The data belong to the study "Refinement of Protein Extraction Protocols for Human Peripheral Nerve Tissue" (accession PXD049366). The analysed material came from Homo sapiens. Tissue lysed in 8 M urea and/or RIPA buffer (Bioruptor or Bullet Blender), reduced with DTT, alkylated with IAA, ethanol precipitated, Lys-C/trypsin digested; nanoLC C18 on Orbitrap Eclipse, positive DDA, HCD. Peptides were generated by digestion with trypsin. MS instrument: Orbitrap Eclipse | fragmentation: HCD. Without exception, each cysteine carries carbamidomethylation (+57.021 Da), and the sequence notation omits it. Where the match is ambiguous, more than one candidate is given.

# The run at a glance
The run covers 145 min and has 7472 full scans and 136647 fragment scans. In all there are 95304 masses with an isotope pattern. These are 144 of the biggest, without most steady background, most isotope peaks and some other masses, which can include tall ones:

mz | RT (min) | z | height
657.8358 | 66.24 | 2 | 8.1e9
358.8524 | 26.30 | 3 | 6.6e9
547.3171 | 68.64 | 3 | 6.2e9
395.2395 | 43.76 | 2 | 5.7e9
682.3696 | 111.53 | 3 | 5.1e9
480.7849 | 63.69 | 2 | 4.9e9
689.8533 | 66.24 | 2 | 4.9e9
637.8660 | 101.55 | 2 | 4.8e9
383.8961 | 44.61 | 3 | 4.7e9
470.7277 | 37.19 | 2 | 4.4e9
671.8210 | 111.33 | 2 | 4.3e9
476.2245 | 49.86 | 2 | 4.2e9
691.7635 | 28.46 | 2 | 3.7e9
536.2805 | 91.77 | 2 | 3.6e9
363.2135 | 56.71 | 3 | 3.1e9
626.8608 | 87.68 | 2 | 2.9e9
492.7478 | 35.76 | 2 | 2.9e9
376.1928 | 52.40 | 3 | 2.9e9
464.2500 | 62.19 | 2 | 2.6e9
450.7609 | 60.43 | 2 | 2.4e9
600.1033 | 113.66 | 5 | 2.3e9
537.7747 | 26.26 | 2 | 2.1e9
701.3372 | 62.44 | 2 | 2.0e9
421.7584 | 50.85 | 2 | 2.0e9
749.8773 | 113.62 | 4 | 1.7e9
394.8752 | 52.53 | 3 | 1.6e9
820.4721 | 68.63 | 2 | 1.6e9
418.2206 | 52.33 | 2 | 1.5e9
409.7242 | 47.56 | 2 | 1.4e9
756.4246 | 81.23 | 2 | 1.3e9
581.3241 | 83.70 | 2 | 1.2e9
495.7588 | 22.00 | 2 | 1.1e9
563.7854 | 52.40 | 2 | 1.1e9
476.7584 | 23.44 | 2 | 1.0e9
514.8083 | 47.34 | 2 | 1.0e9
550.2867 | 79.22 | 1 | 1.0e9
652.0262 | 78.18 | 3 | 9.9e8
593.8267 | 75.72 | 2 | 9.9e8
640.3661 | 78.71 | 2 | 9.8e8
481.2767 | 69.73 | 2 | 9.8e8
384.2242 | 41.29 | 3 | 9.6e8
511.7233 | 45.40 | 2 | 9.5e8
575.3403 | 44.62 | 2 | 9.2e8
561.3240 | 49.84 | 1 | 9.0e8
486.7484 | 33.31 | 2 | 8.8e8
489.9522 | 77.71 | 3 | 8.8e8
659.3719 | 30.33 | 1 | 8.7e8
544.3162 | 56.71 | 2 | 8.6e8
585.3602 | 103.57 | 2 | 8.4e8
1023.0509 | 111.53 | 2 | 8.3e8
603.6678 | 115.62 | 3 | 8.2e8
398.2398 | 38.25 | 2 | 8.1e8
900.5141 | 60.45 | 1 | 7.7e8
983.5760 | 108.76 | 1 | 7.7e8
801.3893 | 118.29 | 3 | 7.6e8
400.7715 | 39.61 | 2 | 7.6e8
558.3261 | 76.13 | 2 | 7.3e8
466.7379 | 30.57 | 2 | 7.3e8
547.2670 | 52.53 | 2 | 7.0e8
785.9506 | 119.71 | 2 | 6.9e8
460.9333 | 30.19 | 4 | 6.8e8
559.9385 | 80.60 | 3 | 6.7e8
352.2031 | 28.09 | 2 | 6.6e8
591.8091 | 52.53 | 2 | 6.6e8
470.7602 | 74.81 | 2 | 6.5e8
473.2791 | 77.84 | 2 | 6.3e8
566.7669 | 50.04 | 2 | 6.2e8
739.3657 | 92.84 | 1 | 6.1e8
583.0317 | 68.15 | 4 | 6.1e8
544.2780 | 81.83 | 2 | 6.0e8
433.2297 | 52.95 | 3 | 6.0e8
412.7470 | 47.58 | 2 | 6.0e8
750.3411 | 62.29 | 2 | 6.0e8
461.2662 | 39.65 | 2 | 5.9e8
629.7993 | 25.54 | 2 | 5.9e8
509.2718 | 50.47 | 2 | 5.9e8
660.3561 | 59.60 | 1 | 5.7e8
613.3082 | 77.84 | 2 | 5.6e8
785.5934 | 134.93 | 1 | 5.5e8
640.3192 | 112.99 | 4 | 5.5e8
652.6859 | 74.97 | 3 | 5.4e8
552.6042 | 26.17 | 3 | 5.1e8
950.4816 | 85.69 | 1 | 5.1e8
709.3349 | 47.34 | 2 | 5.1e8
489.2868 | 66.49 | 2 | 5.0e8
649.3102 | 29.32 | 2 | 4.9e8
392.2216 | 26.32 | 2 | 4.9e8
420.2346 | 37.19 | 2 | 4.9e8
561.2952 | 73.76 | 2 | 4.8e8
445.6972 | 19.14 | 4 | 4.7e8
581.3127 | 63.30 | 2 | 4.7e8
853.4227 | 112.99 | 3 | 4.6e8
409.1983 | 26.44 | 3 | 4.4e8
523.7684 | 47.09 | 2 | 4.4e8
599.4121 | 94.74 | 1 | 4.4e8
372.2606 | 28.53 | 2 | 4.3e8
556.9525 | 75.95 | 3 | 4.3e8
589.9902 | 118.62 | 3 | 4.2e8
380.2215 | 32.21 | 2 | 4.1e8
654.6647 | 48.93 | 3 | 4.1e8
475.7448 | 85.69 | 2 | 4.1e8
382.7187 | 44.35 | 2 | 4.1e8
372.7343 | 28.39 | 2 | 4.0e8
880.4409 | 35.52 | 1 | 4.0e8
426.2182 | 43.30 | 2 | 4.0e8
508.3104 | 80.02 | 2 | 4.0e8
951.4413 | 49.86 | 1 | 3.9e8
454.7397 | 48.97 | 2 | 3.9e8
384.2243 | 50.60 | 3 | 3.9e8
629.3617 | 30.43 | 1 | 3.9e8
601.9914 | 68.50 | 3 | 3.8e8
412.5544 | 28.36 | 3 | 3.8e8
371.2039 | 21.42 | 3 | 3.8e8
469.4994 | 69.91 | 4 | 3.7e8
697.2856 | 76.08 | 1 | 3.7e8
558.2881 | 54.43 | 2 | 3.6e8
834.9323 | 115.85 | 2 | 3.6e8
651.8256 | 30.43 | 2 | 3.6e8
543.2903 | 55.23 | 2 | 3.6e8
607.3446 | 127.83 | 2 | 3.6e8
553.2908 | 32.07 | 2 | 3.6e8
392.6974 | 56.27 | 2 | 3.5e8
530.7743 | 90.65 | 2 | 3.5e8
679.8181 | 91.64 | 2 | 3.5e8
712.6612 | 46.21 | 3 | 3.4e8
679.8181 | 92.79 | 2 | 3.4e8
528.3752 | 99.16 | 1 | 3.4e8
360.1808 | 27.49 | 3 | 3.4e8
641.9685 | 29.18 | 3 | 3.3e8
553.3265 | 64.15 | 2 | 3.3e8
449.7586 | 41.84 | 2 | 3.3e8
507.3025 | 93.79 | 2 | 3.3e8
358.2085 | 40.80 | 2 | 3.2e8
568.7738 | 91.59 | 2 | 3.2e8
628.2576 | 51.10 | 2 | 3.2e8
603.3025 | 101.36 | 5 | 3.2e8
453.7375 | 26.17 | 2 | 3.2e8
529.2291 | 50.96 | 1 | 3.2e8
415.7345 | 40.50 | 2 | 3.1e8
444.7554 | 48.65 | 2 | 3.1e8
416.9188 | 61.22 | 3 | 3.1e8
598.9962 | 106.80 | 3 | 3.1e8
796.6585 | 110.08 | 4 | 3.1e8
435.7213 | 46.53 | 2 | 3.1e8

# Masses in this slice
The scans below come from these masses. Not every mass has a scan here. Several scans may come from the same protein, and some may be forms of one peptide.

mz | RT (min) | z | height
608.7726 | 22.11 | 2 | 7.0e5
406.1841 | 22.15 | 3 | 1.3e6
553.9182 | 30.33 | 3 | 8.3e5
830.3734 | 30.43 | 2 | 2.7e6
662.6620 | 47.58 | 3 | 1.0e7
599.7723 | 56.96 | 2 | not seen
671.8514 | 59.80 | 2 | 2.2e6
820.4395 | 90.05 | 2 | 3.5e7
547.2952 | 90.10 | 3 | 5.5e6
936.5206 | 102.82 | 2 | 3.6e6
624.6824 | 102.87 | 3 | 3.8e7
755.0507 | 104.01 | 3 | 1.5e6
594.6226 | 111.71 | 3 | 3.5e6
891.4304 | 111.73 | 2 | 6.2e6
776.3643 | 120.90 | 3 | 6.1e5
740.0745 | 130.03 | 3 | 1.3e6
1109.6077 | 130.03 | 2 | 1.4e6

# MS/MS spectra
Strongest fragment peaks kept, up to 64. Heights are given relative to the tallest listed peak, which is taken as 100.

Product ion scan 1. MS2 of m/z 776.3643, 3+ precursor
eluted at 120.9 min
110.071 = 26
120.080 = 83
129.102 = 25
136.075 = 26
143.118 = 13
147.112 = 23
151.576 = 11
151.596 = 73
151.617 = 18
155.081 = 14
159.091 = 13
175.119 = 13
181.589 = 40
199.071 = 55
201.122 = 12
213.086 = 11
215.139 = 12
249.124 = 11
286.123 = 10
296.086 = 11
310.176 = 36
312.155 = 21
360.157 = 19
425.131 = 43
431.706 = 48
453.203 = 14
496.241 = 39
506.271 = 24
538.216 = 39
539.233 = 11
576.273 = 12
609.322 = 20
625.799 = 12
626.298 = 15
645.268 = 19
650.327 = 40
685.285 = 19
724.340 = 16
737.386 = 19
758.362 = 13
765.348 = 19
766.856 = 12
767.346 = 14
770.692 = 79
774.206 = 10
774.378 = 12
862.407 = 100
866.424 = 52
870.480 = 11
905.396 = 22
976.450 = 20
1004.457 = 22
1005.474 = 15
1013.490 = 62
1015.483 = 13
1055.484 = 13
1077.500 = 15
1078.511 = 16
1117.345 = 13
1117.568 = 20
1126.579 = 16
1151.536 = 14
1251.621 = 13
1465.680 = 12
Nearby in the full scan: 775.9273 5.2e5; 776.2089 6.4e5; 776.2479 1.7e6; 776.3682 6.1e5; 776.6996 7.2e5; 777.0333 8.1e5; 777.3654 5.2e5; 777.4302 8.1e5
Best hit: PGMPFDLM[+15.9949]VFVTNPDGSPAYR, 0.99
From: Complement C3 (C3, P01024)
Marked peaks: 175.119 -> y1; 506.271 -> y4; 650.327 -> y6; 765.348 -> y7; 862.407 -> y8; 431.706 -> y8 2+; 976.450 -> y9; 1077.500 -> y10; 155.081 -> b2; 286.123 -> b3; 645.268 -> b6; 758.362 -> b7; 905.396 -> b8; 1004.457 -> b9; 1151.536 -> b10; 1465.680 -> b13; 576.273 -> y5-NH3; 1078.511 -> y19-NH3 2+; 770.692 -> precursor-NH3 3+; 360.157 -> int PFD; 120.080 -> F immonium; 136.075 -> Y immonium

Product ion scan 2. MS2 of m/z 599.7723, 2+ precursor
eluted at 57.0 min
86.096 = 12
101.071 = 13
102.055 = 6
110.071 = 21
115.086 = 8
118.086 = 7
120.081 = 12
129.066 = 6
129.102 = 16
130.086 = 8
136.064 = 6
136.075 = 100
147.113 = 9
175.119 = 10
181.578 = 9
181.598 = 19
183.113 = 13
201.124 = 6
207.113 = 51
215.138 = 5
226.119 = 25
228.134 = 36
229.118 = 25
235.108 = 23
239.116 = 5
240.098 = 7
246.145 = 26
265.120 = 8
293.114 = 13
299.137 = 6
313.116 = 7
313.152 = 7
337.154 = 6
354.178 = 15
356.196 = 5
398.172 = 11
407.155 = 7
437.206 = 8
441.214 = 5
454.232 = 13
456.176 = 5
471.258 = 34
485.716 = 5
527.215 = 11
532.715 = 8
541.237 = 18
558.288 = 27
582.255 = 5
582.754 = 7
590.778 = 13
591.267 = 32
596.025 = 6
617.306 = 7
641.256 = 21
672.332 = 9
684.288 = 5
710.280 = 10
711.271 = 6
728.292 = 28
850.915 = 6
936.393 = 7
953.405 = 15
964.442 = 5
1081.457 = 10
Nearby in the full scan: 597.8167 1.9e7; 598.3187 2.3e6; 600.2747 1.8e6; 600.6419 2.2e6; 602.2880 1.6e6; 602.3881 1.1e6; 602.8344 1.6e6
Best hit: AYYENSPQQV, 0.99
From: Complement C3 (C3, P01024)
Marked peaks: 118.086 -> y1; 246.145 -> y2; 471.258 -> y4; 558.288 -> y5; 672.332 -> y6; 964.442 -> y8; 235.108 -> b2; 398.172 -> b3; 527.215 -> b4; 641.256 -> b5; 728.292 -> b6; 953.405 -> b8; 1081.457 -> b9; 228.134 -> y2-H2O; 229.118 -> y2-NH3; 356.196 -> y3-H2O; 454.232 -> y4-NH3; 710.280 -> b6-H2O; 711.271 -> b6-NH3; 207.113 -> a2; 591.267 -> precursor-NH3 2+; 226.119 -> int PQ; 265.120 -> int YE-CO; 293.114 -> int YE; 299.137 -> int NSP; 313.152 -> int SPQ; 354.178 -> int PQQ; 407.155 -> int YEN; 456.176 -> int YYE; 101.071 -> Q immonium; 102.055 -> E immonium; 136.075 -> Y immonium

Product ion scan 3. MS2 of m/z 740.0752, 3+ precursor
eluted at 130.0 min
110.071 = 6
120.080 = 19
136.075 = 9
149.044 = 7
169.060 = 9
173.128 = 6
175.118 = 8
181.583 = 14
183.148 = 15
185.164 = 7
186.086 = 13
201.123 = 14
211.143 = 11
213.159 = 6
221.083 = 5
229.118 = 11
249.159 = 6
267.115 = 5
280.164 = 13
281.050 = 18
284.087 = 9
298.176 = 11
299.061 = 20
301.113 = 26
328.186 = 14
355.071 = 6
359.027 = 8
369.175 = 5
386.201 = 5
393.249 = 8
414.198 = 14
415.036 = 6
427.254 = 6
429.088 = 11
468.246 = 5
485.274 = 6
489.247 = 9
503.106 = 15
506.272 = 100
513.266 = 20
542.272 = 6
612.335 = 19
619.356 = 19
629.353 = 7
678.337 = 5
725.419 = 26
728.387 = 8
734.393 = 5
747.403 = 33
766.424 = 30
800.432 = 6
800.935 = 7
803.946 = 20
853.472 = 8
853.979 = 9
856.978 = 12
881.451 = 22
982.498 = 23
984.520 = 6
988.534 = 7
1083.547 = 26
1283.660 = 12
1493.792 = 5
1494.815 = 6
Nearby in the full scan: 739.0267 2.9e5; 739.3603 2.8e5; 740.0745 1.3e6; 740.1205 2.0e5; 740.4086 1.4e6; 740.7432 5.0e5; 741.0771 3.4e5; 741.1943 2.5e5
Best hit: GQDLVVLPLSITTDFIPSFR, 0.99
From: Complement C3 (C3, P01024)
Marked peaks: 175.118 -> y1; 506.272 -> y4; 619.356 -> y5; 766.424 -> y6; 881.451 -> y7; 982.498 -> y8; 1083.547 -> y9; 542.272 -> y9 2+; 1283.660 -> y11; 1493.792 -> y13; 747.403 -> y13 2+; 803.946 -> y14 2+; 853.472 -> y15 2+; 186.086 -> b2; 301.113 -> b3; 414.198 -> b4; 513.266 -> b5; 612.335 -> b6; 725.419 -> b7; 489.247 -> y4-NH3; 169.060 -> b2-NH3; 284.087 -> b3-NH3; 386.201 -> a4; 485.274 -> a5; 734.393 -> precursor-NH3 3+; 173.128 -> int LS-CO; 183.148 -> int LP-CO; 185.164 -> int LV-CO; 201.123 -> int LS; 211.143 -> int LP; 213.159 -> int LV; 229.118 -> int DL; 280.164 -> int PLS-H2O; 298.176 -> int PLS; 328.186 -> int DLV; 427.254 -> int DLVV; 120.080 -> F immonium; 853.979 -> y15 2+ M+1

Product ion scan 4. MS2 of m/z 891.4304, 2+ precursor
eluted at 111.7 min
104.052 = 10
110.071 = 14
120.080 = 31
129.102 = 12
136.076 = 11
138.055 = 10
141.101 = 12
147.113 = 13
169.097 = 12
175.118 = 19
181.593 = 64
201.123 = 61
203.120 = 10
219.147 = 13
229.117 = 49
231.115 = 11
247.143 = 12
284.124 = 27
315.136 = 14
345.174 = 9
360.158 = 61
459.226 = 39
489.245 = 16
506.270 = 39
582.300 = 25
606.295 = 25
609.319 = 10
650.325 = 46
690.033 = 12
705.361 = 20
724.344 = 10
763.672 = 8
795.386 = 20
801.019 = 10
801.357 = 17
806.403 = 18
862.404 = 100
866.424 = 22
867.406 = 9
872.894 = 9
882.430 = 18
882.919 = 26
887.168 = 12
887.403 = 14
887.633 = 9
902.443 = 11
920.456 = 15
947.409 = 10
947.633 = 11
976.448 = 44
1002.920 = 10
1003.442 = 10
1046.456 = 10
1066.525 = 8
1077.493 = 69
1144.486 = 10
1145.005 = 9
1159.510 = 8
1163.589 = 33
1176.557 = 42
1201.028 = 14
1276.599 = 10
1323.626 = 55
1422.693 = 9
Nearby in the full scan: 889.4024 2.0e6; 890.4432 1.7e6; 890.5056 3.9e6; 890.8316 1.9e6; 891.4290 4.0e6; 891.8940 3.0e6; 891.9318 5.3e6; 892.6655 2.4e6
Relative to scan 1, the neutral mass is about 545.22 Da lighter. Recurring here: that scan's y1, y4, y6, y8, y9 and y10. Shifted by that mass: that scan's b9 to 459.226 (b4 here), b13 to 920.456 (b8 here).
Best hit: DLMVFVTNPDGSPAYR, 0.99
From: Complement C3 (C3, P01024)
Marked peaks: 175.118 -> y1; 506.270 -> y4; 650.325 -> y6; 862.404 -> y8; 976.448 -> y9; 1077.493 -> y10; 1176.557 -> y11; 1323.626 -> y12; 1422.693 -> y13; 229.117 -> b2; 360.158 -> b3; 459.226 -> b4; 606.295 -> b5; 705.361 -> b6; 806.403 -> b7; 920.456 -> b8; 1276.599 -> b12; 489.245 -> y4-NH3; 902.443 -> b8-H2O; 201.123 -> a2; 882.430 -> precursor-H2O 2+; 882.919 -> precursor-NH3 2+; 141.101 -> int PA-CO; 169.097 -> int PA; 203.120 -> int MV-CO; 219.147 -> int VF-CO; 231.115 -> int MV; 247.143 -> int VF; 104.052 -> M immonium; 120.080 -> F immonium; 136.076 -> Y immonium

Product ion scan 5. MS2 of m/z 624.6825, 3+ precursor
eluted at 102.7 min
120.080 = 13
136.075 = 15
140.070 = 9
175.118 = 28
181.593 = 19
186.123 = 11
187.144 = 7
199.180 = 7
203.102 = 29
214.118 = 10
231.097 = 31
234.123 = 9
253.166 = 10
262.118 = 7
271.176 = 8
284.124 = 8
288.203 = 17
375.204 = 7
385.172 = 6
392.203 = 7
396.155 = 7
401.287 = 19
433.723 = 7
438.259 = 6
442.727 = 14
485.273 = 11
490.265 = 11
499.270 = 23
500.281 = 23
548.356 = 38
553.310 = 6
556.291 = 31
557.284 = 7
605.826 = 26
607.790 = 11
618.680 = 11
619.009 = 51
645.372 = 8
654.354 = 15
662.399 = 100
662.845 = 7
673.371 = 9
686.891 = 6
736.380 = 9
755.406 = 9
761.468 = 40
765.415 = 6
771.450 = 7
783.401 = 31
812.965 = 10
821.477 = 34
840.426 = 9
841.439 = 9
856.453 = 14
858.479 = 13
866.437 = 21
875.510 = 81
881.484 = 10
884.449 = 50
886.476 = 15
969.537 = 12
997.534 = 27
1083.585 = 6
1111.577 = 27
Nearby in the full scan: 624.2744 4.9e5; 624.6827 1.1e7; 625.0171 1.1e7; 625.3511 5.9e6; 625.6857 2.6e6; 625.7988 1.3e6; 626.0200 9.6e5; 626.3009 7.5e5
Best hit: TELRPGETLNVNFLLR, 0.99
From: Complement C3 (C3, P01024)
Marked peaks: 175.118 -> y1; 288.203 -> y2; 401.287 -> y3; 548.356 -> y4; 662.399 -> y5; 761.468 -> y6; 875.510 -> y7; 438.259 -> y7 2+; 821.477 -> y14 2+; 231.097 -> b2; 500.281 -> b4; 654.354 -> b6; 783.401 -> b7; 392.203 -> b7 2+; 884.449 -> b8; 442.727 -> b8 2+; 997.534 -> b9; 499.270 -> b9 2+; 1111.577 -> b10; 556.291 -> b10 2+; 605.826 -> b11 2+; 662.845 -> b12 2+; 736.380 -> b13 2+; 271.176 -> y2-NH3; 645.372 -> y5-NH3; 858.479 -> y7-NH3; 812.965 -> y14-NH3 2+; 866.437 -> b8-H2O; 433.723 -> b8-H2O 2+; 490.265 -> b9-H2O 2+; 203.102 -> a2; 755.406 -> a7; 856.453 -> a8; 969.537 -> a9; 1083.585 -> a10; 618.680 -> precursor-H2O 3+; 619.009 -> precursor-NH3 3+; 186.123 -> int NV-CO; 214.118 -> int NV; 234.123 -> int NF-CO; 262.118 -> int NF; 284.124 -> int PGE; 375.204 -> int NFL; 385.172 -> int PGET; 120.080 -> F immonium

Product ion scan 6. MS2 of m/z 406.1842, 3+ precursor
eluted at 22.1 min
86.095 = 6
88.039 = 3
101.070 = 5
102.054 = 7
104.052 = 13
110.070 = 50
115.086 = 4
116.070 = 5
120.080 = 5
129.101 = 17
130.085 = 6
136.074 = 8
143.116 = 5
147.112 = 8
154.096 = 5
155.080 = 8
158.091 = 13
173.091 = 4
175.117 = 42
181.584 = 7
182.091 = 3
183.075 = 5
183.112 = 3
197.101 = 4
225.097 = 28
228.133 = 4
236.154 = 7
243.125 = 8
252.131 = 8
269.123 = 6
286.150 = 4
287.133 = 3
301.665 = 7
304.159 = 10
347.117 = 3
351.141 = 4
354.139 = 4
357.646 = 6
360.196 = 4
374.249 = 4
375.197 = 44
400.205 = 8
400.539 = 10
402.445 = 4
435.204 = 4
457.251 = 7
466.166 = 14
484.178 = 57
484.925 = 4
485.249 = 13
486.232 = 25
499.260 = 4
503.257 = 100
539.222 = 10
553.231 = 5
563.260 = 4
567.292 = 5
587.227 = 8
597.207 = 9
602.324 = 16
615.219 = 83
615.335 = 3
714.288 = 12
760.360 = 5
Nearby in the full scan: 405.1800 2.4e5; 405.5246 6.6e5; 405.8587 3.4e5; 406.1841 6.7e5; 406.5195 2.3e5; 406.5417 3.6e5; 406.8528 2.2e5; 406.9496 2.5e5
Best hit: HSGSDMVQAER, 0.99
From: Complement C3 (C3, P01024)
Marked peaks: 175.117 -> y1; 304.159 -> y2; 375.197 -> y3; 503.257 -> y4; 252.131 -> y4 2+; 602.324 -> y5; 301.665 -> y5 2+; 225.097 -> b2; 484.178 -> b5; 615.219 -> b6; 714.288 -> b7; 357.646 -> b7 2+; 158.091 -> y1-NH3; 286.150 -> y2-H2O; 287.133 -> y2-NH3; 485.249 -> y4-H2O; 486.232 -> y4-NH3; 243.125 -> y4-H2O 2+; 351.141 -> b4-H2O; 466.166 -> b5-H2O; 597.207 -> b6-H2O; 197.101 -> a2; 228.133 -> int VQ; 347.117 -> int SGSD; 88.039 -> D immonium; 101.070 -> Q immonium; 102.054 -> E immonium; 104.052 -> M immonium; 110.070 -> H immonium

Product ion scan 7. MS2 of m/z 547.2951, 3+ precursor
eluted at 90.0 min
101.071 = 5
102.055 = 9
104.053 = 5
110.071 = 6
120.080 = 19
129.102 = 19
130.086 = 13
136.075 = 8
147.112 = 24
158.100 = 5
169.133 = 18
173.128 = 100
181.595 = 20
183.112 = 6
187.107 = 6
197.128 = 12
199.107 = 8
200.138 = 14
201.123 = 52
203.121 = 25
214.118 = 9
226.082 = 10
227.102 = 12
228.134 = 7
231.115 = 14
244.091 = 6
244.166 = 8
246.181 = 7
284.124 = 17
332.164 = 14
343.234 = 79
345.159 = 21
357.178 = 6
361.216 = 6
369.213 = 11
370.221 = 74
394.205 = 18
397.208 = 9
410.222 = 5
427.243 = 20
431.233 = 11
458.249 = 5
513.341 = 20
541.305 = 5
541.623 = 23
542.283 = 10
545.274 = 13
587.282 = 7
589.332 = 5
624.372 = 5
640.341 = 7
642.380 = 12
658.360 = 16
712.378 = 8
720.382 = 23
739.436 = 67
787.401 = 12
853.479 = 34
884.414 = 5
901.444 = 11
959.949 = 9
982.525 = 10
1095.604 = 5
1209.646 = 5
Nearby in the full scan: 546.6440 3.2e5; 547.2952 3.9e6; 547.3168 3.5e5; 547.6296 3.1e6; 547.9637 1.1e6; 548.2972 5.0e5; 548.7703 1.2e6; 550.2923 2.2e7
Best hit: TVMVNIENPEGIPVK, 0.99
From: Complement C3 (C3, P01024)
Marked peaks: 147.112 -> y1; 246.181 -> y2; 343.234 -> y3; 513.341 -> y5; 642.380 -> y6; 739.436 -> y7; 370.221 -> y7 2+; 853.479 -> y8; 427.243 -> y8 2+; 982.525 -> y9; 1095.604 -> y10; 1209.646 -> y11; 720.382 -> y13 2+; 201.123 -> b2; 332.164 -> b3; 431.233 -> b4; 545.274 -> b5; 658.360 -> b6; 787.401 -> b7; 901.444 -> b8; 129.102 -> y1-H2O; 130.086 -> y1-NH3; 624.372 -> y6-H2O; 361.216 -> y7-H2O 2+; 183.112 -> b2-H2O; 884.414 -> b8-NH3; 173.128 -> a2; 541.623 -> precursor-NH3 3+; 169.133 -> int PV-CO; 197.128 -> int PV; 199.107 -> int PE-CO; 200.138 -> int NI-CO; 203.121 -> int VM-CO; 214.118 -> int VN; 226.082 -> int EN-H2O; 227.102 -> int PE; 228.134 -> int NI; 231.115 -> int VM; 244.091 -> int EN; 284.124 -> int PEG; 345.159 -> int MVN; 357.178 -> int NIE; 397.208 -> int PEGI; 102.055 -> E immonium; 104.053 -> M immonium

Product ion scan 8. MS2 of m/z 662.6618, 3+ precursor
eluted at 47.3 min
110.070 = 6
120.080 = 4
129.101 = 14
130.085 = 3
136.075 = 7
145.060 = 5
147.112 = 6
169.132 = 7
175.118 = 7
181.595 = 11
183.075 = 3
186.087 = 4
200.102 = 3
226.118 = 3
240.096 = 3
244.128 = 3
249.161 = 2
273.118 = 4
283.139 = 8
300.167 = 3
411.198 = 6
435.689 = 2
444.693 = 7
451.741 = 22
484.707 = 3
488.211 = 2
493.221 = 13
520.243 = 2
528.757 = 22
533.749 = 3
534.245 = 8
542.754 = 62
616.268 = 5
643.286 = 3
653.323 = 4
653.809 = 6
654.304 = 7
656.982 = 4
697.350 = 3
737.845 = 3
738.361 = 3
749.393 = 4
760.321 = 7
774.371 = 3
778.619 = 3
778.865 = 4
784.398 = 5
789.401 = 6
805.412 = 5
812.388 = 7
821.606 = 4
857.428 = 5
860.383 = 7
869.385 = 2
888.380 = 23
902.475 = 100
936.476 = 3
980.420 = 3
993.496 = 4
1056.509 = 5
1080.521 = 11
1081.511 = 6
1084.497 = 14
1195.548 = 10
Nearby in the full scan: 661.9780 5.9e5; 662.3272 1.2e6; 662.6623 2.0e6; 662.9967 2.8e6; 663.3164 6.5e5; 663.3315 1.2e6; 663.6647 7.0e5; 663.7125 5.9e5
Best hit: SGQSEDRQPVPGQQMTLK, 0.99
From: Complement C3 (C3, P01024)
Marked peaks: 147.112 -> y1; 805.412 -> y7; 902.475 -> y8; 451.741 -> y8 2+; 749.393 -> y13 2+; 857.428 -> y15 2+; 145.060 -> b2; 273.118 -> b3; 760.321 -> b7; 888.380 -> b8; 444.693 -> b8 2+; 493.221 -> b9 2+; 1084.497 -> b10; 542.754 -> b10 2+; 129.101 -> y1-H2O; 130.085 -> y1-NH3; 435.689 -> b8-H2O 2+; 484.707 -> b9-NH3 2+; 533.749 -> b10-H2O 2+; 534.245 -> b10-NH3 2+; 860.383 -> a8; 1056.509 -> a10; 656.982 -> precursor-NH3 3+; 186.087 -> int GQ; 226.118 -> int QP; 283.139 -> int PGQ; 411.198 -> int PGQQ; 488.211 -> int SEDR; 643.286 -> int PGQQMT

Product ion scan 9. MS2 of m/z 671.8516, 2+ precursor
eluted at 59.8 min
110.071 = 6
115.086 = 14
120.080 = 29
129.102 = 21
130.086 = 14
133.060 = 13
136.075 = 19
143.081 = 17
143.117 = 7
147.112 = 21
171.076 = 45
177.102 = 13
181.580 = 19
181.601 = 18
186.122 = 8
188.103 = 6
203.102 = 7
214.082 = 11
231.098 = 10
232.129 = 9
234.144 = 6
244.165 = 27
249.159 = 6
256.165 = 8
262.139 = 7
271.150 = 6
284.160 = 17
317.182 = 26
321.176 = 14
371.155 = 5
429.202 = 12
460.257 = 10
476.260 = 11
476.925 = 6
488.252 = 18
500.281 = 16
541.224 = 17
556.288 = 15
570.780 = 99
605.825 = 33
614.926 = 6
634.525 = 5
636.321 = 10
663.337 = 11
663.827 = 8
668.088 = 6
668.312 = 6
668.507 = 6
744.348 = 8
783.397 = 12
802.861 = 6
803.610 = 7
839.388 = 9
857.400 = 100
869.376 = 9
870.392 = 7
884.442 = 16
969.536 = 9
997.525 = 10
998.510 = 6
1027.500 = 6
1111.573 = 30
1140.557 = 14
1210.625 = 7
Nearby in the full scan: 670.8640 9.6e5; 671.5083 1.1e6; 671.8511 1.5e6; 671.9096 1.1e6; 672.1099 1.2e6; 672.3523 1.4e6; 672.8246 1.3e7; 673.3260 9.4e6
Against scan 5, the neutral mass is about 529.34 Da lighter. The peaks in common include that scan's b2, b4, b7, b8, b9, b10, b10 2+ and b11 2+. Moved by the same mass: scan 5's y5 to 133.060 (y1 here), y6 to 232.129 (y2 here).
Best hit: TELRPGETLNVN, 0.99
From: Complement C3 (C3, P01024)
Marked peaks: 133.060 -> y1; 232.129 -> y2; 231.098 -> b2; 500.281 -> b4; 783.397 -> b7; 884.442 -> b8; 997.525 -> b9; 1111.573 -> b10; 556.288 -> b10 2+; 1210.625 -> b11; 605.825 -> b11 2+; 203.102 -> a2; 969.536 -> a9; 663.337 -> precursor-NH3 2+

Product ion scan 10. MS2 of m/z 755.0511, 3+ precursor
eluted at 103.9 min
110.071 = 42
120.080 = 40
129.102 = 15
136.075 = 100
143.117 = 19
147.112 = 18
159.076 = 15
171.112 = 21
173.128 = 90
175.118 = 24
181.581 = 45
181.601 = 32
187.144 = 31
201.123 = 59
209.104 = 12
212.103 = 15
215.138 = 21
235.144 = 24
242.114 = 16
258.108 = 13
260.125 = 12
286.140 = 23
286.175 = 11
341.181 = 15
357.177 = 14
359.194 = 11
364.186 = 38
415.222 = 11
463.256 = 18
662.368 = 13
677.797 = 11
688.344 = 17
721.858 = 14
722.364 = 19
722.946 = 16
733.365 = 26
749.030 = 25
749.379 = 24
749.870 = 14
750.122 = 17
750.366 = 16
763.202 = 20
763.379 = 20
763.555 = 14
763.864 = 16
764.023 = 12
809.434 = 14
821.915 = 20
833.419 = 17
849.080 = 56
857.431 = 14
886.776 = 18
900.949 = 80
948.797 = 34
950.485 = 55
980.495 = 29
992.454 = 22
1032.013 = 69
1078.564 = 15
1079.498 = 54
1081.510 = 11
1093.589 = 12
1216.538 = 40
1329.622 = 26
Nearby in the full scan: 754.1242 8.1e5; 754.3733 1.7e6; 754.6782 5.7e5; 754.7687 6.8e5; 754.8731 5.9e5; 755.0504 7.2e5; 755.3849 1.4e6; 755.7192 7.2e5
Best hit: SLYVSATVILHSGSDMVQAER, 0.99
From: Complement C3 (C3, P01024)
Marked peaks: 175.118 -> y1; 733.365 -> y6; 992.454 -> y9; 1216.538 -> y11; 1329.622 -> y12; 721.858 -> y13 2+; 821.915 -> y15 2+; 857.431 -> y16 2+; 900.949 -> y17 2+; 950.485 -> y18 2+; 1032.013 -> y19 2+; 688.344 -> y19 3+; 201.123 -> b2; 364.186 -> b3; 463.256 -> b4; 722.364 -> b7; 980.495 -> b19 2+; 173.128 -> a2; 749.379 -> precursor-NH3 3+; 159.076 -> int SA; 242.114 -> int SAT-H2O; 260.125 -> int SAT; 359.194 -> int VSAT; 110.071 -> H immonium; 136.075 -> Y immonium

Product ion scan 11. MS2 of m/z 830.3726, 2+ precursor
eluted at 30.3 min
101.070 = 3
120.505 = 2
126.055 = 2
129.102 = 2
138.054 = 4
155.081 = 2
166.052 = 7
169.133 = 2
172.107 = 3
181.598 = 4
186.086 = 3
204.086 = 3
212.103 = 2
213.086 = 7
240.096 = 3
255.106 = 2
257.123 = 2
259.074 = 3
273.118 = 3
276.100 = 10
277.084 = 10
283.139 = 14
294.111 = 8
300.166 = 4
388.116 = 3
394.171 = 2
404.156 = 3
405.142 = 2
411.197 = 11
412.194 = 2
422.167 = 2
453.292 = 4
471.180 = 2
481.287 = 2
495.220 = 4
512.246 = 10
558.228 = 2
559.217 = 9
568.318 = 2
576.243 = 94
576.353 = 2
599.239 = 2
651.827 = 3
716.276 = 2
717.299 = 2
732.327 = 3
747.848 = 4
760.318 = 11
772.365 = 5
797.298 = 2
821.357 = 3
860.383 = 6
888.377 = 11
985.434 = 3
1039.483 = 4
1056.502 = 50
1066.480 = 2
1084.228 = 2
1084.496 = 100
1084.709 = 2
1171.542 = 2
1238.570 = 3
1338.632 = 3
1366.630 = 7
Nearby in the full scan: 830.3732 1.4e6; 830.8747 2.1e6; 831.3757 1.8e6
Compared with scan 8, this peptide measures about 326.23 Da lighter. Shared peaks include scan 8's b3, b7, b8 and b10. Moved by the same mass: scan 8's y8 to 576.243 (y5 here).
Best hit: SGQSEDRQPVPGQQM[+15.9949], 0.99
From: Complement C3 (C3, P01024)
Marked peaks: 166.052 -> y1; 294.111 -> y2; 422.167 -> y3; 576.243 -> y5; 772.365 -> y7; 1171.542 -> y10; 273.118 -> b3; 760.318 -> b7; 888.377 -> b8; 985.434 -> b9; 1084.496 -> b10; 1238.570 -> b12; 1366.630 -> b13; 747.848 -> b14 2+; 276.100 -> y2-H2O; 277.084 -> y2-NH3; 404.156 -> y3-H2O; 405.142 -> y3-NH3; 512.246 -> y5-CH4SO; 559.217 -> y5-NH3; 255.106 -> b3-H2O; 471.180 -> b5-H2O; 1066.480 -> b10-H2O; 732.327 -> a7; 860.383 -> a8; 1056.502 -> a10; 1338.632 -> a13; 821.357 -> precursor-H2O 2+; 155.081 -> int PG; 186.086 -> int GQ; 257.123 -> int QQ; 283.139 -> int PGQ; 411.197 -> int PGQQ; 481.287 -> int RQPV; 101.070 -> Q immonium

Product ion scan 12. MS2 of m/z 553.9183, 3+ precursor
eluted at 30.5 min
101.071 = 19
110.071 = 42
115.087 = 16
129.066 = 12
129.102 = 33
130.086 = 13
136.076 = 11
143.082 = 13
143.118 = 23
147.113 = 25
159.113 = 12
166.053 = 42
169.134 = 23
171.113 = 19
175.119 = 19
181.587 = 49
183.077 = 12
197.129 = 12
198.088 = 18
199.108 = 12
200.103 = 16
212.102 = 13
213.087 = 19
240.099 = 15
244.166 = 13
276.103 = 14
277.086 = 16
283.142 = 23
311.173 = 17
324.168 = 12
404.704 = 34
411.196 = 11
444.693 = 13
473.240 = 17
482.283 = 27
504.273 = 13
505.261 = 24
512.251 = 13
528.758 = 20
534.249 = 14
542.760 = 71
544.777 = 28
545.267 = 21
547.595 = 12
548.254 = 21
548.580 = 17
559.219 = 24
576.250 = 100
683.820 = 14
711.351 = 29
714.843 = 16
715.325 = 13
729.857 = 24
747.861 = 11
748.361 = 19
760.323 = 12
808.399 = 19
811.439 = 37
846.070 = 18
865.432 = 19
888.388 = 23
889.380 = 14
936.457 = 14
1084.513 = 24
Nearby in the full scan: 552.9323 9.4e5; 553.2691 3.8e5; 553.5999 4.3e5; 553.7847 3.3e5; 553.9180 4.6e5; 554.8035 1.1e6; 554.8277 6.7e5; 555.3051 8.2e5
The same neutral mass as scan 11, at another charge and at about the same time. The peaks in common include scan 11's b7, b8, b10, b14 2+, y1 and y5.
Best hit: SGQSEDRQPVPGQQM[+15.9949], 0.65; else something else, 0.35
From: Complement C3 (C3, P01024), if the peptide is right
Marked peaks: 166.053 -> y1; 576.250 -> y5; 528.758 -> y9 2+; 760.323 -> b7; 888.388 -> b8; 444.693 -> b8 2+; 1084.513 -> b10; 542.760 -> b10 2+; 683.820 -> b13 2+; 747.861 -> b14 2+; 276.103 -> y2-H2O; 277.086 -> y2-NH3; 512.251 -> y5-CH4SO; 559.219 -> y5-NH3; 534.249 -> b10-NH3 2+; 548.254 -> precursor-NH3 3+; 283.142 -> int PGQ; 101.071 -> Q immonium; 748.361 -> b14 2+ M+1

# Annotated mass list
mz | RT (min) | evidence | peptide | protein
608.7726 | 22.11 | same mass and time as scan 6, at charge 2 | HSGSDMVQAER | C3
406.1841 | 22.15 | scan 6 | HSGSDMVQAER | C3
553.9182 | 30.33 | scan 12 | SGQSEDRQPVPGQQM[+15.9949] (uncertain) | C3, if the peptide is right
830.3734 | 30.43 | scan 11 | SGQSEDRQPVPGQQM[+15.9949] | C3
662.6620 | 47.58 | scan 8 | SGQSEDRQPVPGQQMTLK | C3
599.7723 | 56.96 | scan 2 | AYYENSPQQV | C3
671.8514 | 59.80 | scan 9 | TELRPGETLNVN | C3
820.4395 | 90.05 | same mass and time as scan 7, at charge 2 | TVMVNIENPEGIPVK | C3
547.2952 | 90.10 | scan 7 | TVMVNIENPEGIPVK | C3
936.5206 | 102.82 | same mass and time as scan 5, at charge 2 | TELRPGETLNVNFLLR | C3
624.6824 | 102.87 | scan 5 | TELRPGETLNVNFLLR | C3
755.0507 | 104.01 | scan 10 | SLYVSATVILHSGSDMVQAER | C3
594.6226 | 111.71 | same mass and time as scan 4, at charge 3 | DLMVFVTNPDGSPAYR | C3
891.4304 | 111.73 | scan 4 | DLMVFVTNPDGSPAYR | C3
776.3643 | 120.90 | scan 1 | PGMPFDLM[+15.9949]VFVTNPDGSPAYR | C3
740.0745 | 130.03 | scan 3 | GQDLVVLPLSITTDFIPSFR | C3
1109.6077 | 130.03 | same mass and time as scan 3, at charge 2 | GQDLVVLPLSITTDFIPSFR | C3

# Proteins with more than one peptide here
- Scans 1, 2, 3, 4, 5, 6, 7, 8, 9, 10 and 11: 11 peptides of Complement C3 (C3, P01024). These scans cover residues 162-176, 208-217, 323-343, 366-386, 463-478, 511-530 and 567-584 of its 1663 residues. Scan 12 may belong here too.